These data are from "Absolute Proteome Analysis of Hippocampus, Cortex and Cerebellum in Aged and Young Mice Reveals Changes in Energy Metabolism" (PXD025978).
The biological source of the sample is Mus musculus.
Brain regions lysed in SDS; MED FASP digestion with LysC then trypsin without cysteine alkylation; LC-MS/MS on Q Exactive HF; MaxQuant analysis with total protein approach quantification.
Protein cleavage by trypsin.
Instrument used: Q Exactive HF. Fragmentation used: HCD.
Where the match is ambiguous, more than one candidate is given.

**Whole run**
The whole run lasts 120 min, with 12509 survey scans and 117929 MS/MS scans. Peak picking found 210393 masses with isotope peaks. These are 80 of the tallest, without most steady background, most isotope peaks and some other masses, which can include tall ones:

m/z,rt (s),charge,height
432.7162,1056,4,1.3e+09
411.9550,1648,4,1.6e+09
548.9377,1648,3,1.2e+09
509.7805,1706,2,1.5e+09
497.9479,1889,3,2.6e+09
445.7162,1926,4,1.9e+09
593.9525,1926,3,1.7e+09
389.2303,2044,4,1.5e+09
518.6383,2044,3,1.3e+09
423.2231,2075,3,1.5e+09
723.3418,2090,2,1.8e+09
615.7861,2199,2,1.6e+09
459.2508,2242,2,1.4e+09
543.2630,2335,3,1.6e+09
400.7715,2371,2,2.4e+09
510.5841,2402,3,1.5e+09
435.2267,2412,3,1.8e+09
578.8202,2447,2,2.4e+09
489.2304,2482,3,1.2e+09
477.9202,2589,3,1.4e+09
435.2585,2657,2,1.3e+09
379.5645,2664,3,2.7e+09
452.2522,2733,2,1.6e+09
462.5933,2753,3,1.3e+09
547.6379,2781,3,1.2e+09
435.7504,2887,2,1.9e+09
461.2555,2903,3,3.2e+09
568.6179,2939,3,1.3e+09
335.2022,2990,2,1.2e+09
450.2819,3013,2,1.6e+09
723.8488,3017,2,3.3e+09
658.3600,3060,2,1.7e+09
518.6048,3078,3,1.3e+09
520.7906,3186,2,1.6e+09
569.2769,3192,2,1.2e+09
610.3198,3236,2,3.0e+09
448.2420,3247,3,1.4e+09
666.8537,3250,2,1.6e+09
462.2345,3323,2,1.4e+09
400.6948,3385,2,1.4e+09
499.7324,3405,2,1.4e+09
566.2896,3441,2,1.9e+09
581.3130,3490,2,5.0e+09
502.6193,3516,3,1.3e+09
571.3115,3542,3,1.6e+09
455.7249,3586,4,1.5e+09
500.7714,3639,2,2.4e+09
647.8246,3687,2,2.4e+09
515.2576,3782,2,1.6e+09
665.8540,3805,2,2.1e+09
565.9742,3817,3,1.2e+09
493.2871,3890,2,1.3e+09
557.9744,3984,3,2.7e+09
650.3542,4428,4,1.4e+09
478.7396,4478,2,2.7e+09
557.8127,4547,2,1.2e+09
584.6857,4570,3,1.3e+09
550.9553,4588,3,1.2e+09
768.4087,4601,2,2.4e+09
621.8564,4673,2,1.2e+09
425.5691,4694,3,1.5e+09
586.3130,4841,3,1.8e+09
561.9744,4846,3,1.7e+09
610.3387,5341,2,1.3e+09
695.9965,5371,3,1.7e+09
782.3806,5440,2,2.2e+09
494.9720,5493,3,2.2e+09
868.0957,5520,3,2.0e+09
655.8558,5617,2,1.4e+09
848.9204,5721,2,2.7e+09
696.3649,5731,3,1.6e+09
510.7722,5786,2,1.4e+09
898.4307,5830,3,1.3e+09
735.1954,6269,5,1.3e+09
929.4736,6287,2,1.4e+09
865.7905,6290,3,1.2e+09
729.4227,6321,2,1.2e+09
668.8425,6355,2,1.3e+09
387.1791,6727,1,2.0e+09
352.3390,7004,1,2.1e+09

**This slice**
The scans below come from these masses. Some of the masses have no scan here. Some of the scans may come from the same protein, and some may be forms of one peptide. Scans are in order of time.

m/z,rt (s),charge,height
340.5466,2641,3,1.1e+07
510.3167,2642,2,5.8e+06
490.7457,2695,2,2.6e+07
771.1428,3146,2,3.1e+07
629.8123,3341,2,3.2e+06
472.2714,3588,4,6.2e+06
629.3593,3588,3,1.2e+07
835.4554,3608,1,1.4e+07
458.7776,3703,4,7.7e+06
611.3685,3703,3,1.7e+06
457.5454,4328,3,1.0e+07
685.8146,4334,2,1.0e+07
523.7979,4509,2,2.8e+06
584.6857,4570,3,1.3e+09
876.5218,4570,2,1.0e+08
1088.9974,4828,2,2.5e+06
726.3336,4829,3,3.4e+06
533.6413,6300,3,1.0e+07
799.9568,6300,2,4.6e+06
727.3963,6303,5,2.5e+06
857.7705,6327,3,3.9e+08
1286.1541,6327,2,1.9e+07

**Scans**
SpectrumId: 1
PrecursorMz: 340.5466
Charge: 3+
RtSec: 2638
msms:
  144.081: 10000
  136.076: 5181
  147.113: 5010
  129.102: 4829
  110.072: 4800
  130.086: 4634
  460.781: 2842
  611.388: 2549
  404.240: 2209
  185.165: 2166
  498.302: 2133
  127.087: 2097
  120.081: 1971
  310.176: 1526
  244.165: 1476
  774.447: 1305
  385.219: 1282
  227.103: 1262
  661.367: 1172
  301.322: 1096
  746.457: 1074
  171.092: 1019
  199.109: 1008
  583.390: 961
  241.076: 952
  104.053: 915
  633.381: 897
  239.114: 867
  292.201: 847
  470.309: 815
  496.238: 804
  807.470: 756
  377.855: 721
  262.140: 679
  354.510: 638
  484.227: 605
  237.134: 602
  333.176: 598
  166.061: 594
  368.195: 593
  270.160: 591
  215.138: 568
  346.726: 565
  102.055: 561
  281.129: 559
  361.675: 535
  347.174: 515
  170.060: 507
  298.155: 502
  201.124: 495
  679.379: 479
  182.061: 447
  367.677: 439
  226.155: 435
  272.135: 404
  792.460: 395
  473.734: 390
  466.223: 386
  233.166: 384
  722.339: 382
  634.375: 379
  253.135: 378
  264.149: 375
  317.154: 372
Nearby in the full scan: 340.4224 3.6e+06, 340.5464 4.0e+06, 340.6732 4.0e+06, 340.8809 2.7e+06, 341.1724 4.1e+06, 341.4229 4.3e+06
Putative IDs:
* VIDRILYK, probability 99%
Peaks accounted for: 136.076 [imm. Y] | 147.113 [y1] | 129.102 [y1-H2O] | 130.086 [y1-NH3] | 460.781 [y7++] | 404.240 [y6++] | 185.165 [a2] | 498.302 [internal IDRI] | 310.176 [y2] | 385.219 [internal IDR] | 807.470 [y6] | 346.726 [y5++]

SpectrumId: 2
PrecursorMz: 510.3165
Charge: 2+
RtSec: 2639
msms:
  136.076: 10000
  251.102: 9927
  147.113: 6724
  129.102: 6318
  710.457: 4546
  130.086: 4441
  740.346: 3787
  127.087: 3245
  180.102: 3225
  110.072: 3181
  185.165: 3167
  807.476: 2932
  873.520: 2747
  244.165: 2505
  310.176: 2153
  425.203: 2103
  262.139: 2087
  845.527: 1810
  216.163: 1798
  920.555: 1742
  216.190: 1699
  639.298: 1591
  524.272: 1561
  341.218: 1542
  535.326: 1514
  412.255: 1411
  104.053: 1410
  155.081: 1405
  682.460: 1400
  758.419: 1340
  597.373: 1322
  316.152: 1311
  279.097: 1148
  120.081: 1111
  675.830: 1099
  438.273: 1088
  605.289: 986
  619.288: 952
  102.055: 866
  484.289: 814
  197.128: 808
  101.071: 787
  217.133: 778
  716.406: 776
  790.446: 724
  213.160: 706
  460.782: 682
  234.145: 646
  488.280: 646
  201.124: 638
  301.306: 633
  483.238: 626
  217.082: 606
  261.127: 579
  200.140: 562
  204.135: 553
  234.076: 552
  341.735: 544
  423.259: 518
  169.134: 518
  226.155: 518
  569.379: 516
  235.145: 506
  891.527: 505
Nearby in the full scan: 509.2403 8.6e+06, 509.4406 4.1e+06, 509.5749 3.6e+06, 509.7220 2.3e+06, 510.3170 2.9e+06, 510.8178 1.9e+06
Same neutral mass as scan 1, at another charge and at about the same time. The peaks in common include that scan's y1, y2, y6 and y7++.
Putative IDs:
* VIDRILYK, probability 99%
Peaks accounted for: 136.076 [imm. Y] | 147.113 [y1] | 129.102 [y1-H2O] | 710.457 [b6] | 130.086 [y1-NH3] | 185.165 [a2] | 807.476 [y6] | 873.520 [b7] | 310.176 [y2] | 845.527 [a7] | 920.555 [y7] | 682.460 [a6] | 597.373 [b5] | 484.289 [b4] | 790.446 [y6-NH3] | 213.160 [b2] | 460.782 [y7++] | 423.259 [y3] | 569.379 [a5]

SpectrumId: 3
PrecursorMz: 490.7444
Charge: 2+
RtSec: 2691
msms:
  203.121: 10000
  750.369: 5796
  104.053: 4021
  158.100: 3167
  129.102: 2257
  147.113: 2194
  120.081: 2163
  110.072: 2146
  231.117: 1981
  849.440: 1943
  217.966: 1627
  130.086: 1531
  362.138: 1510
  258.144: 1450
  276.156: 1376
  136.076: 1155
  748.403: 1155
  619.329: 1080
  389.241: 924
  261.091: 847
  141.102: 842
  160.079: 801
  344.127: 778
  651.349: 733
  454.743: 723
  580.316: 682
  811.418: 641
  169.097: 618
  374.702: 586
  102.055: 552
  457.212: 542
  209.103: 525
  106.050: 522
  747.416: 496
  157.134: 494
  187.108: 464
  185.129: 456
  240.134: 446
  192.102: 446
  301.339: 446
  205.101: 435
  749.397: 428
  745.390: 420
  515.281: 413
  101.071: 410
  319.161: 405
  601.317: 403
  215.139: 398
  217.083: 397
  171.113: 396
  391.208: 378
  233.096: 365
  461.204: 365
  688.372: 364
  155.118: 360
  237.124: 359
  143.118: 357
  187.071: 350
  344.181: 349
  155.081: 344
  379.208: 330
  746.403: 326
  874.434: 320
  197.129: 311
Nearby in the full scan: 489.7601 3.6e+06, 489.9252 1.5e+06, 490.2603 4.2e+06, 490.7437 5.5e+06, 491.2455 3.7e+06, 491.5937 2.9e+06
Putative IDs:
* MVMETIEK, probability 95%
Peaks accounted for: 203.121 [a2] | 750.369 [y6] | 104.053 [imm. M] | 129.102 [y1-H2O] | 147.113 [y1] | 231.117 [b2] | 849.440 [y7] | 130.086 [y1-NH3] | 362.138 [internal MET] | 258.144 [y2-H2O] | 276.156 [y2] | 619.329 [y5] | 389.241 [y3] | 261.091 [internal ME] | 344.127 [internal MET-H2O] | 102.055 [imm. E] | 601.317 [y5-H2O] | 215.139 [internal TI] | 233.096 [internal ME-CO] | 461.204 [internal VMET] | 344.181 [internal ETI] | 197.129 [internal TI-H2O]

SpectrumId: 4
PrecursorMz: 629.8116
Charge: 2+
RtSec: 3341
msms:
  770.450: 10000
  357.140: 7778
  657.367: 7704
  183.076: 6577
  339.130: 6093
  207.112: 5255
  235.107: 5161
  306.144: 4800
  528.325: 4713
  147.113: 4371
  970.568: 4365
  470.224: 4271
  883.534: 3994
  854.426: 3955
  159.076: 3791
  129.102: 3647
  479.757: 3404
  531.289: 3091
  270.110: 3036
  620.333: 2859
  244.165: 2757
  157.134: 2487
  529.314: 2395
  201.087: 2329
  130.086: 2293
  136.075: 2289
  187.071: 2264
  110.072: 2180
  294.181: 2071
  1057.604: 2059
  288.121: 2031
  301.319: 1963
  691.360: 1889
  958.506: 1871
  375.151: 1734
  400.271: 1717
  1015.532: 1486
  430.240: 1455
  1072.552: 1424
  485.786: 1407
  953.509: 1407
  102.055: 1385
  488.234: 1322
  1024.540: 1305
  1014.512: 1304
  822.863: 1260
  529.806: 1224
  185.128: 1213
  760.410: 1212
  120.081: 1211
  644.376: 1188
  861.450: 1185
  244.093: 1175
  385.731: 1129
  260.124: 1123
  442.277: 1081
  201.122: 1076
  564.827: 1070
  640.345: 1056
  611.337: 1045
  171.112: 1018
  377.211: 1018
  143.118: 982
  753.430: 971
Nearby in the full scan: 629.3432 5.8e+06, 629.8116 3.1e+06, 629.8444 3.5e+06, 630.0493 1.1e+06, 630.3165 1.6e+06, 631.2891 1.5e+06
Putative IDs:
* DAGGPTEEELLK, probability 90%
Peaks accounted for: 147.113 [y1] | 159.076 [a2] | 129.102 [y1-H2O] | 479.757 [y8++] | 130.086 [y1-NH3] | 187.071 [b2] | 958.506 [y8] | 1015.532 [y9] | 1072.552 [y10] | 102.055 [imm. E] | 760.410 [y6] | 861.450 [y7] | 244.093 [b3]

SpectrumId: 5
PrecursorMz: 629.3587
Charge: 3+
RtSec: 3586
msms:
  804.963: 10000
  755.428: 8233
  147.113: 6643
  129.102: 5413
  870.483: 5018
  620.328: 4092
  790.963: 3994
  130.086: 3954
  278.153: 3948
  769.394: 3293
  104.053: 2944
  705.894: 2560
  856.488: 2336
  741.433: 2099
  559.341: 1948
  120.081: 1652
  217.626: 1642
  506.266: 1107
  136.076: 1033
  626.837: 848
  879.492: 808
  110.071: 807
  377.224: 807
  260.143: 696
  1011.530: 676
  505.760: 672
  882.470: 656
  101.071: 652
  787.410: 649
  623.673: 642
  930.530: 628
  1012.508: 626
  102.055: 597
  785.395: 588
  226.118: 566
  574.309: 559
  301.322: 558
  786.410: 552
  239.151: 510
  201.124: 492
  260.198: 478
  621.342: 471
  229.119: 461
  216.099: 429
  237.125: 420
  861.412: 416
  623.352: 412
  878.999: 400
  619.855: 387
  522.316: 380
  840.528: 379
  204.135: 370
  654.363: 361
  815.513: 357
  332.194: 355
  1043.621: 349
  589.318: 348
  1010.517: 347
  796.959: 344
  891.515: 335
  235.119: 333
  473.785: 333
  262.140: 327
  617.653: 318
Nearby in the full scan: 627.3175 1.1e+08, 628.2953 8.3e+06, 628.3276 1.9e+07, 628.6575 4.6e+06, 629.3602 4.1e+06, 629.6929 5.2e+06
Putative IDs:
* VRQQAADLISRTAVVMK, probability 99%
Peaks accounted for: 804.963 [b15++] | 755.428 [b14++] | 147.113 [y1] | 129.102 [y1-H2O] | 870.483 [b16++] | 130.086 [y1-NH3] | 278.153 [y2] | 769.394 [b7] | 104.053 [imm. M] | 705.894 [b13++] | 559.341 [y10++] | 120.081 [b2-NH3++] | 377.224 [y3] | 260.143 [y2-H2O] | 882.470 [b8] | 101.071 [imm. Q] | 239.151 [b2-NH3] | 201.124 [internal IS] | 229.119 [internal DL] | 623.352 [parent-H2O+++] | 619.855 [b11++] | 654.363 [b6] | 891.515 [y8]

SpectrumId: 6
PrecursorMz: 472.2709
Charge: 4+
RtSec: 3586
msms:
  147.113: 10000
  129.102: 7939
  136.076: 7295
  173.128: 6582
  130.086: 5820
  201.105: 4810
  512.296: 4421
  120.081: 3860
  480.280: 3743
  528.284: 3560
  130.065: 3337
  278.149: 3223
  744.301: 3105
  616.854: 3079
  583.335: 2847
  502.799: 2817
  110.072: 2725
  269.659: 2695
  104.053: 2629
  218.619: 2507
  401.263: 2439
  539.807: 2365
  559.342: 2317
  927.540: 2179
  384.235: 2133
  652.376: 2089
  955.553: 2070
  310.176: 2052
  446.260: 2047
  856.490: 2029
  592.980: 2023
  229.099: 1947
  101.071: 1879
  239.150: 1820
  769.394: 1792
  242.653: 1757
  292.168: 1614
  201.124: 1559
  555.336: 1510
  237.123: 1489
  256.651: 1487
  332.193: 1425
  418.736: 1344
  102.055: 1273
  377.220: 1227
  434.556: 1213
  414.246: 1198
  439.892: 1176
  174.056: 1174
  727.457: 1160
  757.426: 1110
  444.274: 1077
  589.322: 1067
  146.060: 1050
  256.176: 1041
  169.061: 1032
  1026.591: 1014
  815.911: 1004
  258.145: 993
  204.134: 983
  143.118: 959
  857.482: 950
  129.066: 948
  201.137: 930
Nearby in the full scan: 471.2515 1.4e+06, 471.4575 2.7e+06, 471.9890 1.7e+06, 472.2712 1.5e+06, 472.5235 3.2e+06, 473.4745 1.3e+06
Same neutral mass as scan 5, at another charge and at about the same time. Recurring here: scan 5's b7, y1, y2, y3 and y10++.
Putative IDs:
* VRQQAADLISRTAVVMK, probability 99%
Peaks accounted for: 147.113 [y1] | 129.102 [y1-H2O] | 130.086 [y1-NH3] | 512.296 [b4] | 120.081 [b2-NH3++] | 278.149 [y2] | 616.854 [y11++] | 583.335 [b5] | 502.799 [y9++] | 104.053 [imm. M] | 559.342 [y10++] | 384.235 [b3] | 652.376 [y12++] | 446.260 [y8++] | 101.071 [imm. Q] | 239.150 [b2-NH3] | 769.394 [b7] | 292.168 [b5++] | 555.336 [a5] | 256.651 [b4++] | 377.220 [y3] | 256.176 [b2]

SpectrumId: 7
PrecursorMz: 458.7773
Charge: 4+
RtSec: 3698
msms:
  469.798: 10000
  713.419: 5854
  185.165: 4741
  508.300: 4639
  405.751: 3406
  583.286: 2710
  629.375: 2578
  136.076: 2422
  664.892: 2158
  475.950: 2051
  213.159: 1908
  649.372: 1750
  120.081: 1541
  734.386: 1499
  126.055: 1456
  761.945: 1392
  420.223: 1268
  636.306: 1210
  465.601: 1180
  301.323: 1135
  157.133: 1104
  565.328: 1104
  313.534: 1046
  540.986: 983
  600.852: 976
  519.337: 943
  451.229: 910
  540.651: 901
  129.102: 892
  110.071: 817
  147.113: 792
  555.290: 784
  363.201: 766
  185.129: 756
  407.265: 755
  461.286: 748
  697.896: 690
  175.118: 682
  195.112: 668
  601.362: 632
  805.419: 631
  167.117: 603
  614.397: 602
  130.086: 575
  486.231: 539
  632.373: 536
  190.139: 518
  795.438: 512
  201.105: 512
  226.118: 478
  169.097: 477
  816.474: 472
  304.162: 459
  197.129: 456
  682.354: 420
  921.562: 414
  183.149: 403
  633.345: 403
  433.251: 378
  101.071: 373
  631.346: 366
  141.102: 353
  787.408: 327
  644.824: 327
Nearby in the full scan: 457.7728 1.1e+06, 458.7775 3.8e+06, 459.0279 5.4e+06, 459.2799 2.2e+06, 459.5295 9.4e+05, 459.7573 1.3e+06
Putative IDs:
* VLPPPAGYVPIRTPARK, probability 99%
Peaks accounted for: 469.798 [y8++] | 713.419 [y13++] | 185.165 [a2] | 508.300 [y14+++] | 583.286 [internal PPPAGY] | 629.375 [y11++] | 136.076 [imm. Y] | 664.892 [y12++] | 475.950 [y13+++] | 213.159 [b2] | 761.945 [y14++] | 420.223 [internal PPPAG] | 313.534 [y8+++] | 540.986 [y15+++ isotope] | 519.337 [y9++] | 540.651 [y15+++] | 129.102 [y1-H2O] | 147.113 [y1] | 363.201 [internal PPPA] | 407.265 [b4] | 461.286 [y8-NH3++] | 195.112 [internal PP] | 167.117 [internal PP-CO] | 130.086 [y1-NH3] | 486.231 [internal PPAGY] | 632.373 [b7] | 795.438 [b8] | 226.118 [internal PAG] | 169.097 [internal PA] | 197.129 [internal VP] | 921.562 [y8-NH3] | 141.102 [internal PA-CO]

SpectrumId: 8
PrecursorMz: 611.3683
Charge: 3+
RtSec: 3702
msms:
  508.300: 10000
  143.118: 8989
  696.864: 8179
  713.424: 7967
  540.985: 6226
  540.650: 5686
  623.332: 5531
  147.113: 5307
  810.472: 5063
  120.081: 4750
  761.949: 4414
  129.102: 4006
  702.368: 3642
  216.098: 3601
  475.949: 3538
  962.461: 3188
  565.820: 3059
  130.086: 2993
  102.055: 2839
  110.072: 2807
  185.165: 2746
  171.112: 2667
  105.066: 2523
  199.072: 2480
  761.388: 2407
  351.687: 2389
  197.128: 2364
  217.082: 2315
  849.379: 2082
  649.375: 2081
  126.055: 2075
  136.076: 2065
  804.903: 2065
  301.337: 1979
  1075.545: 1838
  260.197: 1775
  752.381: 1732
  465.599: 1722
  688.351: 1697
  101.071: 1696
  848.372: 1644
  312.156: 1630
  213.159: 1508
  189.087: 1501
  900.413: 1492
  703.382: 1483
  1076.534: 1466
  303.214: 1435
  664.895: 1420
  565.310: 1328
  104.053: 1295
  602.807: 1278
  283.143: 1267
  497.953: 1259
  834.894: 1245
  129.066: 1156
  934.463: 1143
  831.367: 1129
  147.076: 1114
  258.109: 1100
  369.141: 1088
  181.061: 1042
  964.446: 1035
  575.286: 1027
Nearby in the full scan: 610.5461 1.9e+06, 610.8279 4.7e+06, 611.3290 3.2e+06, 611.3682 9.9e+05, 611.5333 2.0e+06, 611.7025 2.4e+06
Same neutral mass as scan 7, in a different charge state and at about the same time. Recurring here: scan 7's b2, y1, y12++, y13++, y14++, y14+++ and y15+++.
Putative IDs:
* VLPPPAGYVPIRTPARK, probability 90%
Peaks accounted for: 508.300 [y14+++] | 713.424 [y13++] | 540.985 [y15+++ isotope] | 540.650 [y15+++] | 147.113 [y1] | 810.472 [y15++] | 761.949 [y14++] | 129.102 [y1-H2O] | 130.086 [y1-NH3] | 185.165 [a2] | 136.076 [imm. Y] | 213.159 [b2] | 303.214 [y2] | 664.895 [y12++]

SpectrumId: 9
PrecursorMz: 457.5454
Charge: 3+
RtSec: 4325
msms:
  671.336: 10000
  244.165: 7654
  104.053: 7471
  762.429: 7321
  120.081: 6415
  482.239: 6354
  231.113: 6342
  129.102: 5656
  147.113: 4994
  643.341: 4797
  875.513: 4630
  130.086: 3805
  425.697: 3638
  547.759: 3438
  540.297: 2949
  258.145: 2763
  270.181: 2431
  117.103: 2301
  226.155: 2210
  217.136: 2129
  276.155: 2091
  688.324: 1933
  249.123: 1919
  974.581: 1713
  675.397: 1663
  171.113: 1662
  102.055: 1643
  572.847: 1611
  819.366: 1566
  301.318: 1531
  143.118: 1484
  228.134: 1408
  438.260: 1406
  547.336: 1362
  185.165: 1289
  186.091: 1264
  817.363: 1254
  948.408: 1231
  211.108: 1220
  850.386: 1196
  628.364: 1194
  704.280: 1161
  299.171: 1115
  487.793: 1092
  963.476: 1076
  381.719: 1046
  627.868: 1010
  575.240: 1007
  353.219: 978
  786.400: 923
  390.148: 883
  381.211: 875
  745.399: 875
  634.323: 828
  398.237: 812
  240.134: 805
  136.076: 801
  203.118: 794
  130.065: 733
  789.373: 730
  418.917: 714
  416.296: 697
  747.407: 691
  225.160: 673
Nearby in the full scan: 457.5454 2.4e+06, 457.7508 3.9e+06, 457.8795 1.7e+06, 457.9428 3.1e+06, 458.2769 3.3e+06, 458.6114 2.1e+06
Putative IDs:
* EFMLCRWEEK, probability 99%
Peaks accounted for: 104.053 [imm. M] | 120.081 [imm. F] | 482.239 [y7++] | 129.102 [y1-H2O] | 147.113 [y1] | 130.086 [y1-NH3] | 425.697 [y6++] | 547.759 [y8++] | 258.145 [y2-H2O] | 276.155 [y2] | 249.123 [a2] | 102.055 [a1] | 850.386 [y6] | 963.476 [y7] | 575.240 [internal CRWE] | 390.148 [b3-H2O]

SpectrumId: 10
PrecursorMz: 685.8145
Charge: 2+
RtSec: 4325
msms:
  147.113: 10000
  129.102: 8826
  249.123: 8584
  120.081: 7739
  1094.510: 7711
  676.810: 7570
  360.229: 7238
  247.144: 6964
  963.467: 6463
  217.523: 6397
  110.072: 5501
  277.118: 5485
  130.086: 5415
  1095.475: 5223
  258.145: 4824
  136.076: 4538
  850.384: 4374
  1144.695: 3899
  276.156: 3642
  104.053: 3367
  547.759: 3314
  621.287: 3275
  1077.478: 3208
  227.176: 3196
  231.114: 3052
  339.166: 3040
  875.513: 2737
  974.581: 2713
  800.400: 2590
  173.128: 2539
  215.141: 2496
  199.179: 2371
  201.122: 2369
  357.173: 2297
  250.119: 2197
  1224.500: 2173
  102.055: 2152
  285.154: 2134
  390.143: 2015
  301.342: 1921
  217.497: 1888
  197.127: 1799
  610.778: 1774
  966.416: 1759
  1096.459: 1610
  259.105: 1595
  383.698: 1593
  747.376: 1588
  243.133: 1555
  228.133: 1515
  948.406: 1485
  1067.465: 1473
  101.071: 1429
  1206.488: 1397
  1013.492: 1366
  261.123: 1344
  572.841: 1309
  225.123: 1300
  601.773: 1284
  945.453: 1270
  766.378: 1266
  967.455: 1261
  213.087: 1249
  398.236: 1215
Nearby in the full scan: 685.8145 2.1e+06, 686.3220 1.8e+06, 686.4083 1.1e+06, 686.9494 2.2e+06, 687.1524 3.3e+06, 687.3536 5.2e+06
The same neutral mass as scan 9, at another charge and at about the same time. The peaks in common include that scan's y1, y2, y6, y7 and y8++.
Putative IDs:
* EFMLCRWEEK, probability 99%
Peaks accounted for: 147.113 [y1] | 129.102 [y1-H2O] | 249.123 [a2] | 120.081 [imm. F] | 1094.510 [y8] | 676.810 [parent-H2O++] | 963.467 [y7] | 277.118 [b2] | 130.086 [y1-NH3] | 1095.475 [b8] | 258.145 [y2-H2O] | 850.384 [y6] | 276.156 [y2] | 104.053 [imm. M] | 547.759 [y8++] | 621.287 [y9++] | 1224.500 [b9] | 102.055 [a1] | 390.143 [b3-H2O] | 966.416 [b7] | 259.105 [b2-H2O] | 747.376 [y5] | 948.406 [b7-H2O] | 1206.488 [b9-H2O] | 945.453 [y7-H2O]

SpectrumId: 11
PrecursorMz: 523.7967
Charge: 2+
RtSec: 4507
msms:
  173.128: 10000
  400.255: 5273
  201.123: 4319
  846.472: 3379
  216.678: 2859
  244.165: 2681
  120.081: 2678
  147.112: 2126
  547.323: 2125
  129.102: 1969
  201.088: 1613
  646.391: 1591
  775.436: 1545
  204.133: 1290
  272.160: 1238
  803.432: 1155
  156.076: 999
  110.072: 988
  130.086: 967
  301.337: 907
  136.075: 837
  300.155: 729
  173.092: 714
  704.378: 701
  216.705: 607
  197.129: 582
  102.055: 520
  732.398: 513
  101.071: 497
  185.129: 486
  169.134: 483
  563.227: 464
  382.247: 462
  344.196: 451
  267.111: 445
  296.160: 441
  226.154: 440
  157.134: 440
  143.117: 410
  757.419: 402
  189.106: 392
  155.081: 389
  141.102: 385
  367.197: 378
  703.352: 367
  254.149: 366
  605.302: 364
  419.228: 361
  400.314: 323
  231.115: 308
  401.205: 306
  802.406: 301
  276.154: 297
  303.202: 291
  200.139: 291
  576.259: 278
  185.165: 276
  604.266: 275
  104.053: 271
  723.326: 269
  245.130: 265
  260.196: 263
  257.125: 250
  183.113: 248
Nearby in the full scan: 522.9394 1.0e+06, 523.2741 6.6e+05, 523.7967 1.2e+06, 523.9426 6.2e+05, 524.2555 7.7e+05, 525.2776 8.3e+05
Putative IDs:
* SLAEVFPVGK, probability 99%
Peaks accounted for: 173.128 [a2] | 400.255 [y4] | 201.123 [b2] | 846.472 [y8] | 244.165 [a3] | 120.081 [imm. F] | 147.112 [y1] | 547.323 [y5] | 129.102 [y1-H2O] | 201.088 [internal AE] | 646.391 [y6] | 775.436 [y7] | 204.133 [y2] | 272.160 [b3] | 130.086 [y1-NH3] | 300.155 [internal AEV] | 173.092 [internal AE-CO] | 197.129 [internal PV] | 102.055 [imm. E] | 185.129 [internal LA] | 169.134 [internal PV-CO] | 382.247 [y4-H2O] | 344.196 [internal VFP] | 157.134 [internal LA-CO] | 757.419 [y7-H2O] | 254.149 [b3-H2O] | 401.205 [b4] | 303.202 [y3] | 245.130 [internal FP] | 183.113 [b2-H2O]

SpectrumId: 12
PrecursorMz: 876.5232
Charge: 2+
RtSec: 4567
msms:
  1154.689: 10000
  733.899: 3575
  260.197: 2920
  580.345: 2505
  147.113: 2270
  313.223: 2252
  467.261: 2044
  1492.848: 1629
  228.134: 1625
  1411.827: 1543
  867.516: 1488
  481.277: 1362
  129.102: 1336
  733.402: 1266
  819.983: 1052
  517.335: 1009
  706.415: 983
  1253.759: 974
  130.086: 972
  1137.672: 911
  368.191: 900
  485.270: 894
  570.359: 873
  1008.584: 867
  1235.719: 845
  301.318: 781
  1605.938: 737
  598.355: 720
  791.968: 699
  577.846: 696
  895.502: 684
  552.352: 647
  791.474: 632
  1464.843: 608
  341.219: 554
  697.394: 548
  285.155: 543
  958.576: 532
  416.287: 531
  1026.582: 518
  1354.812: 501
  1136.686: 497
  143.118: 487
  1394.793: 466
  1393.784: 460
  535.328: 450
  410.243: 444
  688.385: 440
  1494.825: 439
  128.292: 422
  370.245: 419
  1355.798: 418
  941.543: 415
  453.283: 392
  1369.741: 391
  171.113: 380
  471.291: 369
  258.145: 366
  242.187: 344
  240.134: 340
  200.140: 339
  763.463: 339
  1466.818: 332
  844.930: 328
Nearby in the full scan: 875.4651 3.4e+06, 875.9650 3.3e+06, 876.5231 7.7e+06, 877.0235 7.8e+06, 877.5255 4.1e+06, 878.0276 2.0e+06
Putative IDs:
* IGGIGTVPVGRVETGVLK, probability 99%
Peaks accounted for: 1154.689 [y11] | 260.197 [y2] | 580.345 [b7-H2O] | 147.113 [y1] | 313.223 [a4] | 1492.848 [b16] | 228.134 [b3] | 1411.827 [y14] | 867.516 [parent-H2O++] | 481.277 [b6-H2O] | 129.102 [y1-H2O] | 819.983 [y17++] | 517.335 [y5] | 706.415 [y14++] | 1253.759 [y12] | 130.086 [y1-NH3] | 1137.672 [y11-NH3] | 570.359 [a7] | 1235.719 [b13] | 1605.938 [b17] | 598.355 [b7] | 577.846 [y11++] | 791.474 [y16++] | 341.219 [b4] | 697.394 [b15++] | 285.155 [internal GGIG] | 958.576 [y9] | 416.287 [y4] | 1354.812 [y13] | 1136.686 [y11-H2O] | 143.118 [a2] | 1394.793 [y14-NH3] | 1393.784 [b15] | 688.385 [b15-H2O++] | 941.543 [y9-NH3] | 171.113 [b2] | 258.145 [internal GTV] | 242.187 [y2-H2O] | 240.134 [internal GTV-H2O] | 200.140 [a3]

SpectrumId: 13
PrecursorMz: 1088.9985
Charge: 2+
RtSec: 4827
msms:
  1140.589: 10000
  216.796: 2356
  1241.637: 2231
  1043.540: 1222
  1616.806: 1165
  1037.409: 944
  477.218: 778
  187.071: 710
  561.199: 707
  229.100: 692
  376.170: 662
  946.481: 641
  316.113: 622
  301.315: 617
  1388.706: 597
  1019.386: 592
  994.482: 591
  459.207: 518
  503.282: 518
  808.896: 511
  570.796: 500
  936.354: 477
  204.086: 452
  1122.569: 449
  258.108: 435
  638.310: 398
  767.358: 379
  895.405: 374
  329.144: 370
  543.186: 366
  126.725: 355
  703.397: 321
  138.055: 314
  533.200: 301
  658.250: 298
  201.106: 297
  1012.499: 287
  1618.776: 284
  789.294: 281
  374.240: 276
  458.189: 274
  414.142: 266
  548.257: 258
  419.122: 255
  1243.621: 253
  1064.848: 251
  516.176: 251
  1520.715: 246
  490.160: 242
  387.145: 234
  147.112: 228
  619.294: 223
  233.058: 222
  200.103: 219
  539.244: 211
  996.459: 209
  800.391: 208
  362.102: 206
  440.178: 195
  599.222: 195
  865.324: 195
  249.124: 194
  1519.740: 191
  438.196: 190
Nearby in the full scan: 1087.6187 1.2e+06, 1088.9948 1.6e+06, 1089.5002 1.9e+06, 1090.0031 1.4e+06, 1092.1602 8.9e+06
Putative IDs:
* AAGEECPMFTPPGGETVEQVK, probability 99%
Peaks accounted for: 1140.589 [y11] | 1241.637 [y12] | 1043.540 [y10] | 1616.806 [y15] | 1037.409 [b10] | 477.218 [internal PMFT] | 187.071 [internal GE] | 561.199 [b6] | 229.100 [internal PM] | 376.170 [internal PMF] | 946.481 [y9] | 316.113 [internal GEE] | 1388.706 [y13] | 1019.386 [b10-H2O] | 459.207 [internal ETVE] | 503.282 [y4] | 808.896 [y15++] | 570.796 [y11++] | 936.354 [b9] | 1122.569 [y11-H2O] | 258.108 [internal EQ] | 329.144 [b4] | 543.186 [b6-H2O] | 703.397 [y6] | 533.200 [a6] | 658.250 [b7] | 201.106 [internal PM-CO] | 789.294 [b8] | 374.240 [y3] | 458.189 [b5] | 419.122 [internal GEEC] | 147.112 [y1] | 233.058 [internal EC] | 200.103 [b3] | 539.244 [internal PPGGET] | 800.391 [y15-NH3++] | 362.102 [internal EEC] | 440.178 [b5-H2O] | 249.124 [internal FT] | 1519.740 [y14] | 438.196 [internal PPGGE]

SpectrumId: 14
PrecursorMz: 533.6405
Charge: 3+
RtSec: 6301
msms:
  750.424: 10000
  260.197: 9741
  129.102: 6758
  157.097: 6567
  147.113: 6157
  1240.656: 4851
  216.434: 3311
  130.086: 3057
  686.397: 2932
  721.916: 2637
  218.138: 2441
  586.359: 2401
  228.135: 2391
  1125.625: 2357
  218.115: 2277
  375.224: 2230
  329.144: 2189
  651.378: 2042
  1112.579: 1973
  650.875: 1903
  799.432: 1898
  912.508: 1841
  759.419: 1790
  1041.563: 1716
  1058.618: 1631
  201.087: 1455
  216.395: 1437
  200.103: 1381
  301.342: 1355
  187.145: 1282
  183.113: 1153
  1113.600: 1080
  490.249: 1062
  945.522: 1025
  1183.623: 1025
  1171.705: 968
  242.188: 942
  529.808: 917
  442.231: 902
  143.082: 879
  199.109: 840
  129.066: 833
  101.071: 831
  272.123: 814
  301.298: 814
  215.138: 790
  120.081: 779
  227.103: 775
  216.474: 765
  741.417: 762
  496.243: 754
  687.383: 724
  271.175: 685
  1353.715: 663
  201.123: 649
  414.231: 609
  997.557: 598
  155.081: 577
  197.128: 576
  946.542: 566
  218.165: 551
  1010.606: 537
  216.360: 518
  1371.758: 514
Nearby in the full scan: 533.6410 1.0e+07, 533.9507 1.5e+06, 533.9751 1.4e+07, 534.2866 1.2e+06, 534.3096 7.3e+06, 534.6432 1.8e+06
Putative IDs:
* VGAAEIISRIVDDLK, probability 99%
Peaks accounted for: 750.424 [y14++] | 260.197 [y2] | 129.102 [a2] | 157.097 [b2] | 147.113 [y1] | 130.086 [y1-NH3] | 686.397 [y12++] | 721.916 [y13++] | 586.359 [y10++] | 228.135 [b3] | 375.224 [y3] | 329.144 [internal GAAE] | 651.378 [y11++ isotope] | 650.875 [y11++] | 1058.618 [y9] | 201.087 [internal AE] | 200.103 [internal GAA] | 183.113 [internal IS-H2O] | 490.249 [y4] | 945.522 [y8] | 1171.705 [y10] | 242.188 [y2-H2O] | 529.808 [y9++] | 143.082 [internal AA] | 129.066 [internal GA] | 101.071 [internal GA-CO] | 272.123 [internal AAE] | 741.417 [b8] | 201.123 [internal IS] | 1010.606 [b10]

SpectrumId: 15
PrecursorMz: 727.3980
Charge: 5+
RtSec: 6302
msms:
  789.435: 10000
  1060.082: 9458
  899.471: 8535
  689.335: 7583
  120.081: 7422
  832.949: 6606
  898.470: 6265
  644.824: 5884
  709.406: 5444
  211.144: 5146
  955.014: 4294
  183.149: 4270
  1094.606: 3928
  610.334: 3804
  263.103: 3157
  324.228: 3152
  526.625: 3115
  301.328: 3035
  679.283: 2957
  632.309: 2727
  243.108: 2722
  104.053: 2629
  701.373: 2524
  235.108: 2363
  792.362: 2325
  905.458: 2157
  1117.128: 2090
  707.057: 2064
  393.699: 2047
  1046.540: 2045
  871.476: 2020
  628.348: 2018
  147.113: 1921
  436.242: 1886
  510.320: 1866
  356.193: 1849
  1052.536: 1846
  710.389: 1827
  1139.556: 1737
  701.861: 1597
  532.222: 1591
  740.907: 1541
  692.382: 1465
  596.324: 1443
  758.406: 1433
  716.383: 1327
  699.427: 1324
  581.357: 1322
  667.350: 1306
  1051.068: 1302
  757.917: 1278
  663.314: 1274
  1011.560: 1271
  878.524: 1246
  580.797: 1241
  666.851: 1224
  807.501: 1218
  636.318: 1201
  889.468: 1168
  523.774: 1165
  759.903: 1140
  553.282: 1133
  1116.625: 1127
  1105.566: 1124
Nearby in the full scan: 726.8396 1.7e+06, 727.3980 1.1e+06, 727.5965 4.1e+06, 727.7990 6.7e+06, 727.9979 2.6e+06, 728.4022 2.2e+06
Putative IDs:
* AREFGAGPLFNQILPLLMSPTLEDQERHLLVK, probability 99%
Peaks accounted for: 789.435 [y13++] | 1060.082 [y18++] | 899.471 [b9] | 689.335 [b7] | 120.081 [imm. F] | 832.949 [y14++] | 898.470 [y15++] | 644.824 [b12++] | 211.144 [internal PL] | 955.014 [y16++] | 183.149 [internal PL-CO] | 324.228 [internal ILP] | 526.625 [y13+++] | 632.309 [b6] | 243.108 [internal NQ] | 104.053 [imm. M] | 701.373 [b13++] | 1117.128 [y19++ isotope] | 707.057 [y18+++] | 393.699 [b8++] | 1046.540 [b10] | 871.476 [a9] | 147.113 [y1] | 356.193 [internal NQI] | 740.907 [y12++] | 1051.068 [y18-H2O++] | 757.917 [b14++] | 1011.560 [y17++] | 580.797 [b11++] | 636.318 [b12-NH3++] | 889.468 [y15-H2O++] | 523.774 [b10++] | 1116.625 [y19++]

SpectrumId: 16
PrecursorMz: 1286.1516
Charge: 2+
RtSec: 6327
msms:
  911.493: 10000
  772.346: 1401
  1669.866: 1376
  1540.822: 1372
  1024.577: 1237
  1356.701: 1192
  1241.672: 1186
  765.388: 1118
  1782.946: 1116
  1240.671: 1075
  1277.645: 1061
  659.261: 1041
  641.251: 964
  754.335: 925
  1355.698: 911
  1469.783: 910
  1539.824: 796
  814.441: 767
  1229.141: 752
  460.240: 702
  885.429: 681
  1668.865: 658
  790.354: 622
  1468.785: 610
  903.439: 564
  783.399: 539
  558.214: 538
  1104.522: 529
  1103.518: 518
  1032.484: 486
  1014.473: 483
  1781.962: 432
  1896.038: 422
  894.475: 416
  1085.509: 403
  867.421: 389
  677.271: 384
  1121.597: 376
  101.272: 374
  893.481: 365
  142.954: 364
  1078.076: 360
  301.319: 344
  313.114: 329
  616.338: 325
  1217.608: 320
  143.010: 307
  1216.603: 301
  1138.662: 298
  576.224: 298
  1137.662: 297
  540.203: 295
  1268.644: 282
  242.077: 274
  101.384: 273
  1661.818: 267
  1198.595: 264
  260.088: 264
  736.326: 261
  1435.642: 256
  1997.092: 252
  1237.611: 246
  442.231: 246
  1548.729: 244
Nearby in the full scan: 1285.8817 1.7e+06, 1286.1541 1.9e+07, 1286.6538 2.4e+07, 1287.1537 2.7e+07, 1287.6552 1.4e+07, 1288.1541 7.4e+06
Putative IDs:
* DGSASGTTLLEALDCILPPTRPTDK, probability 99%
Peaks accounted for: 911.493 [y8] | 772.346 [b9-H2O] | 1540.822 [y14 isotope] | 1024.577 [y9] | 1356.701 [y12 isotope] | 1241.672 [y11 isotope] | 1240.671 [y11] | 1277.645 [parent-NH3++] | 659.261 [b8-H2O] | 1355.698 [y12] | 1469.783 [y13 isotope] | 1539.824 [y14] | 814.441 [y7] | 460.240 [y4] | 885.429 [b10-H2O] | 1668.865 [y15] | 790.354 [b9] | 1468.785 [y13] | 903.439 [b10] | 558.214 [b7-H2O] | 1104.522 [b12 isotope] | 1103.518 [b12] | 1032.484 [b11] | 1014.473 [b11-H2O] | 894.475 [y8-NH3] | 1085.509 [b12-H2O] | 677.271 [b8] | 893.481 [y8-H2O] | 313.114 [b4-H2O] | 616.338 [y5] | 1217.608 [b13 isotope] | 1216.603 [b13] | 1138.662 [y10 isotope] | 576.224 [b7] | 1137.662 [y10] | 242.077 [b3-H2O] | 1198.595 [b13-H2O] | 260.088 [b3] | 442.231 [y4-H2O]

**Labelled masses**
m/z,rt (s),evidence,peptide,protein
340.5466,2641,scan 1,VIDRILYK,Sf3b1
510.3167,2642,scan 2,VIDRILYK,Sf3b1
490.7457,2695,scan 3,MVMETIEK,Sf3b1
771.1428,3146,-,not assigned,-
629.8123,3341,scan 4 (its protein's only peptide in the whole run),DAGGPTEEELLK,Kctd3 (rests on one peptide)
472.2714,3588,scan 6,VRQQAADLISRTAVVMK,Sf3b1
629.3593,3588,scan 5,VRQQAADLISRTAVVMK,Sf3b1
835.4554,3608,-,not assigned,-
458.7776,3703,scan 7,VLPPPAGYVPIRTPARK,Sf3b1
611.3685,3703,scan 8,VLPPPAGYVPIRTPARK,Sf3b1
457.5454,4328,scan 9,EFMLCRWEEK,Ndufa8
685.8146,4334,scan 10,EFMLCRWEEK,Ndufa8
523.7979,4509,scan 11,SLAEVFPVGK,Tigar
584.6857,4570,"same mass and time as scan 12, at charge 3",IGGIGTVPVGRVETGVLK,Eef1a1
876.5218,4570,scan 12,IGGIGTVPVGRVETGVLK,Eef1a1
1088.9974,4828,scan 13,AAGEECPMFTPPGGETVEQVK,Tigar
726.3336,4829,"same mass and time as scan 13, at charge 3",AAGEECPMFTPPGGETVEQVK,Tigar
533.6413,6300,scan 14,VGAAEIISRIVDDLK,Sf3b1
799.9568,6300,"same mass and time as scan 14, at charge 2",VGAAEIISRIVDDLK,Sf3b1
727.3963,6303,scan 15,AREFGAGPLFNQILPLLMSPTLEDQERHLLVK,Sf3b1
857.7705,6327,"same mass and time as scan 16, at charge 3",DGSASGTTLLEALDCILPPTRPTDK,Eef1a1
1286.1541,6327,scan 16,DGSASGTTLLEALDCILPPTRPTDK,Eef1a1

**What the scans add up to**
- Scans 1, 2, 3, 5, 6, 7, 8, 14 and 15: 6 peptides of Splicing factor 3B subunit 1 (Sf3b1, Q99NB9). These scans cover residues 414-430, 523-562, 844-858, 867-874 and 947-963 of its 1304 residues.
- Scans 11 and 13: 2 peptides of Fructose-2,6-bisphosphatase TIGAR (Tigar, Q8BZA9). These scans cover residues 109-129 and 165-174 of its 269 residues.
- Scans 12 and 16: 2 peptides of Elongation factor 1-alpha 1 (Eef1a1, P10126). These scans cover residues 220-244 and 256-273 of its 462 residues.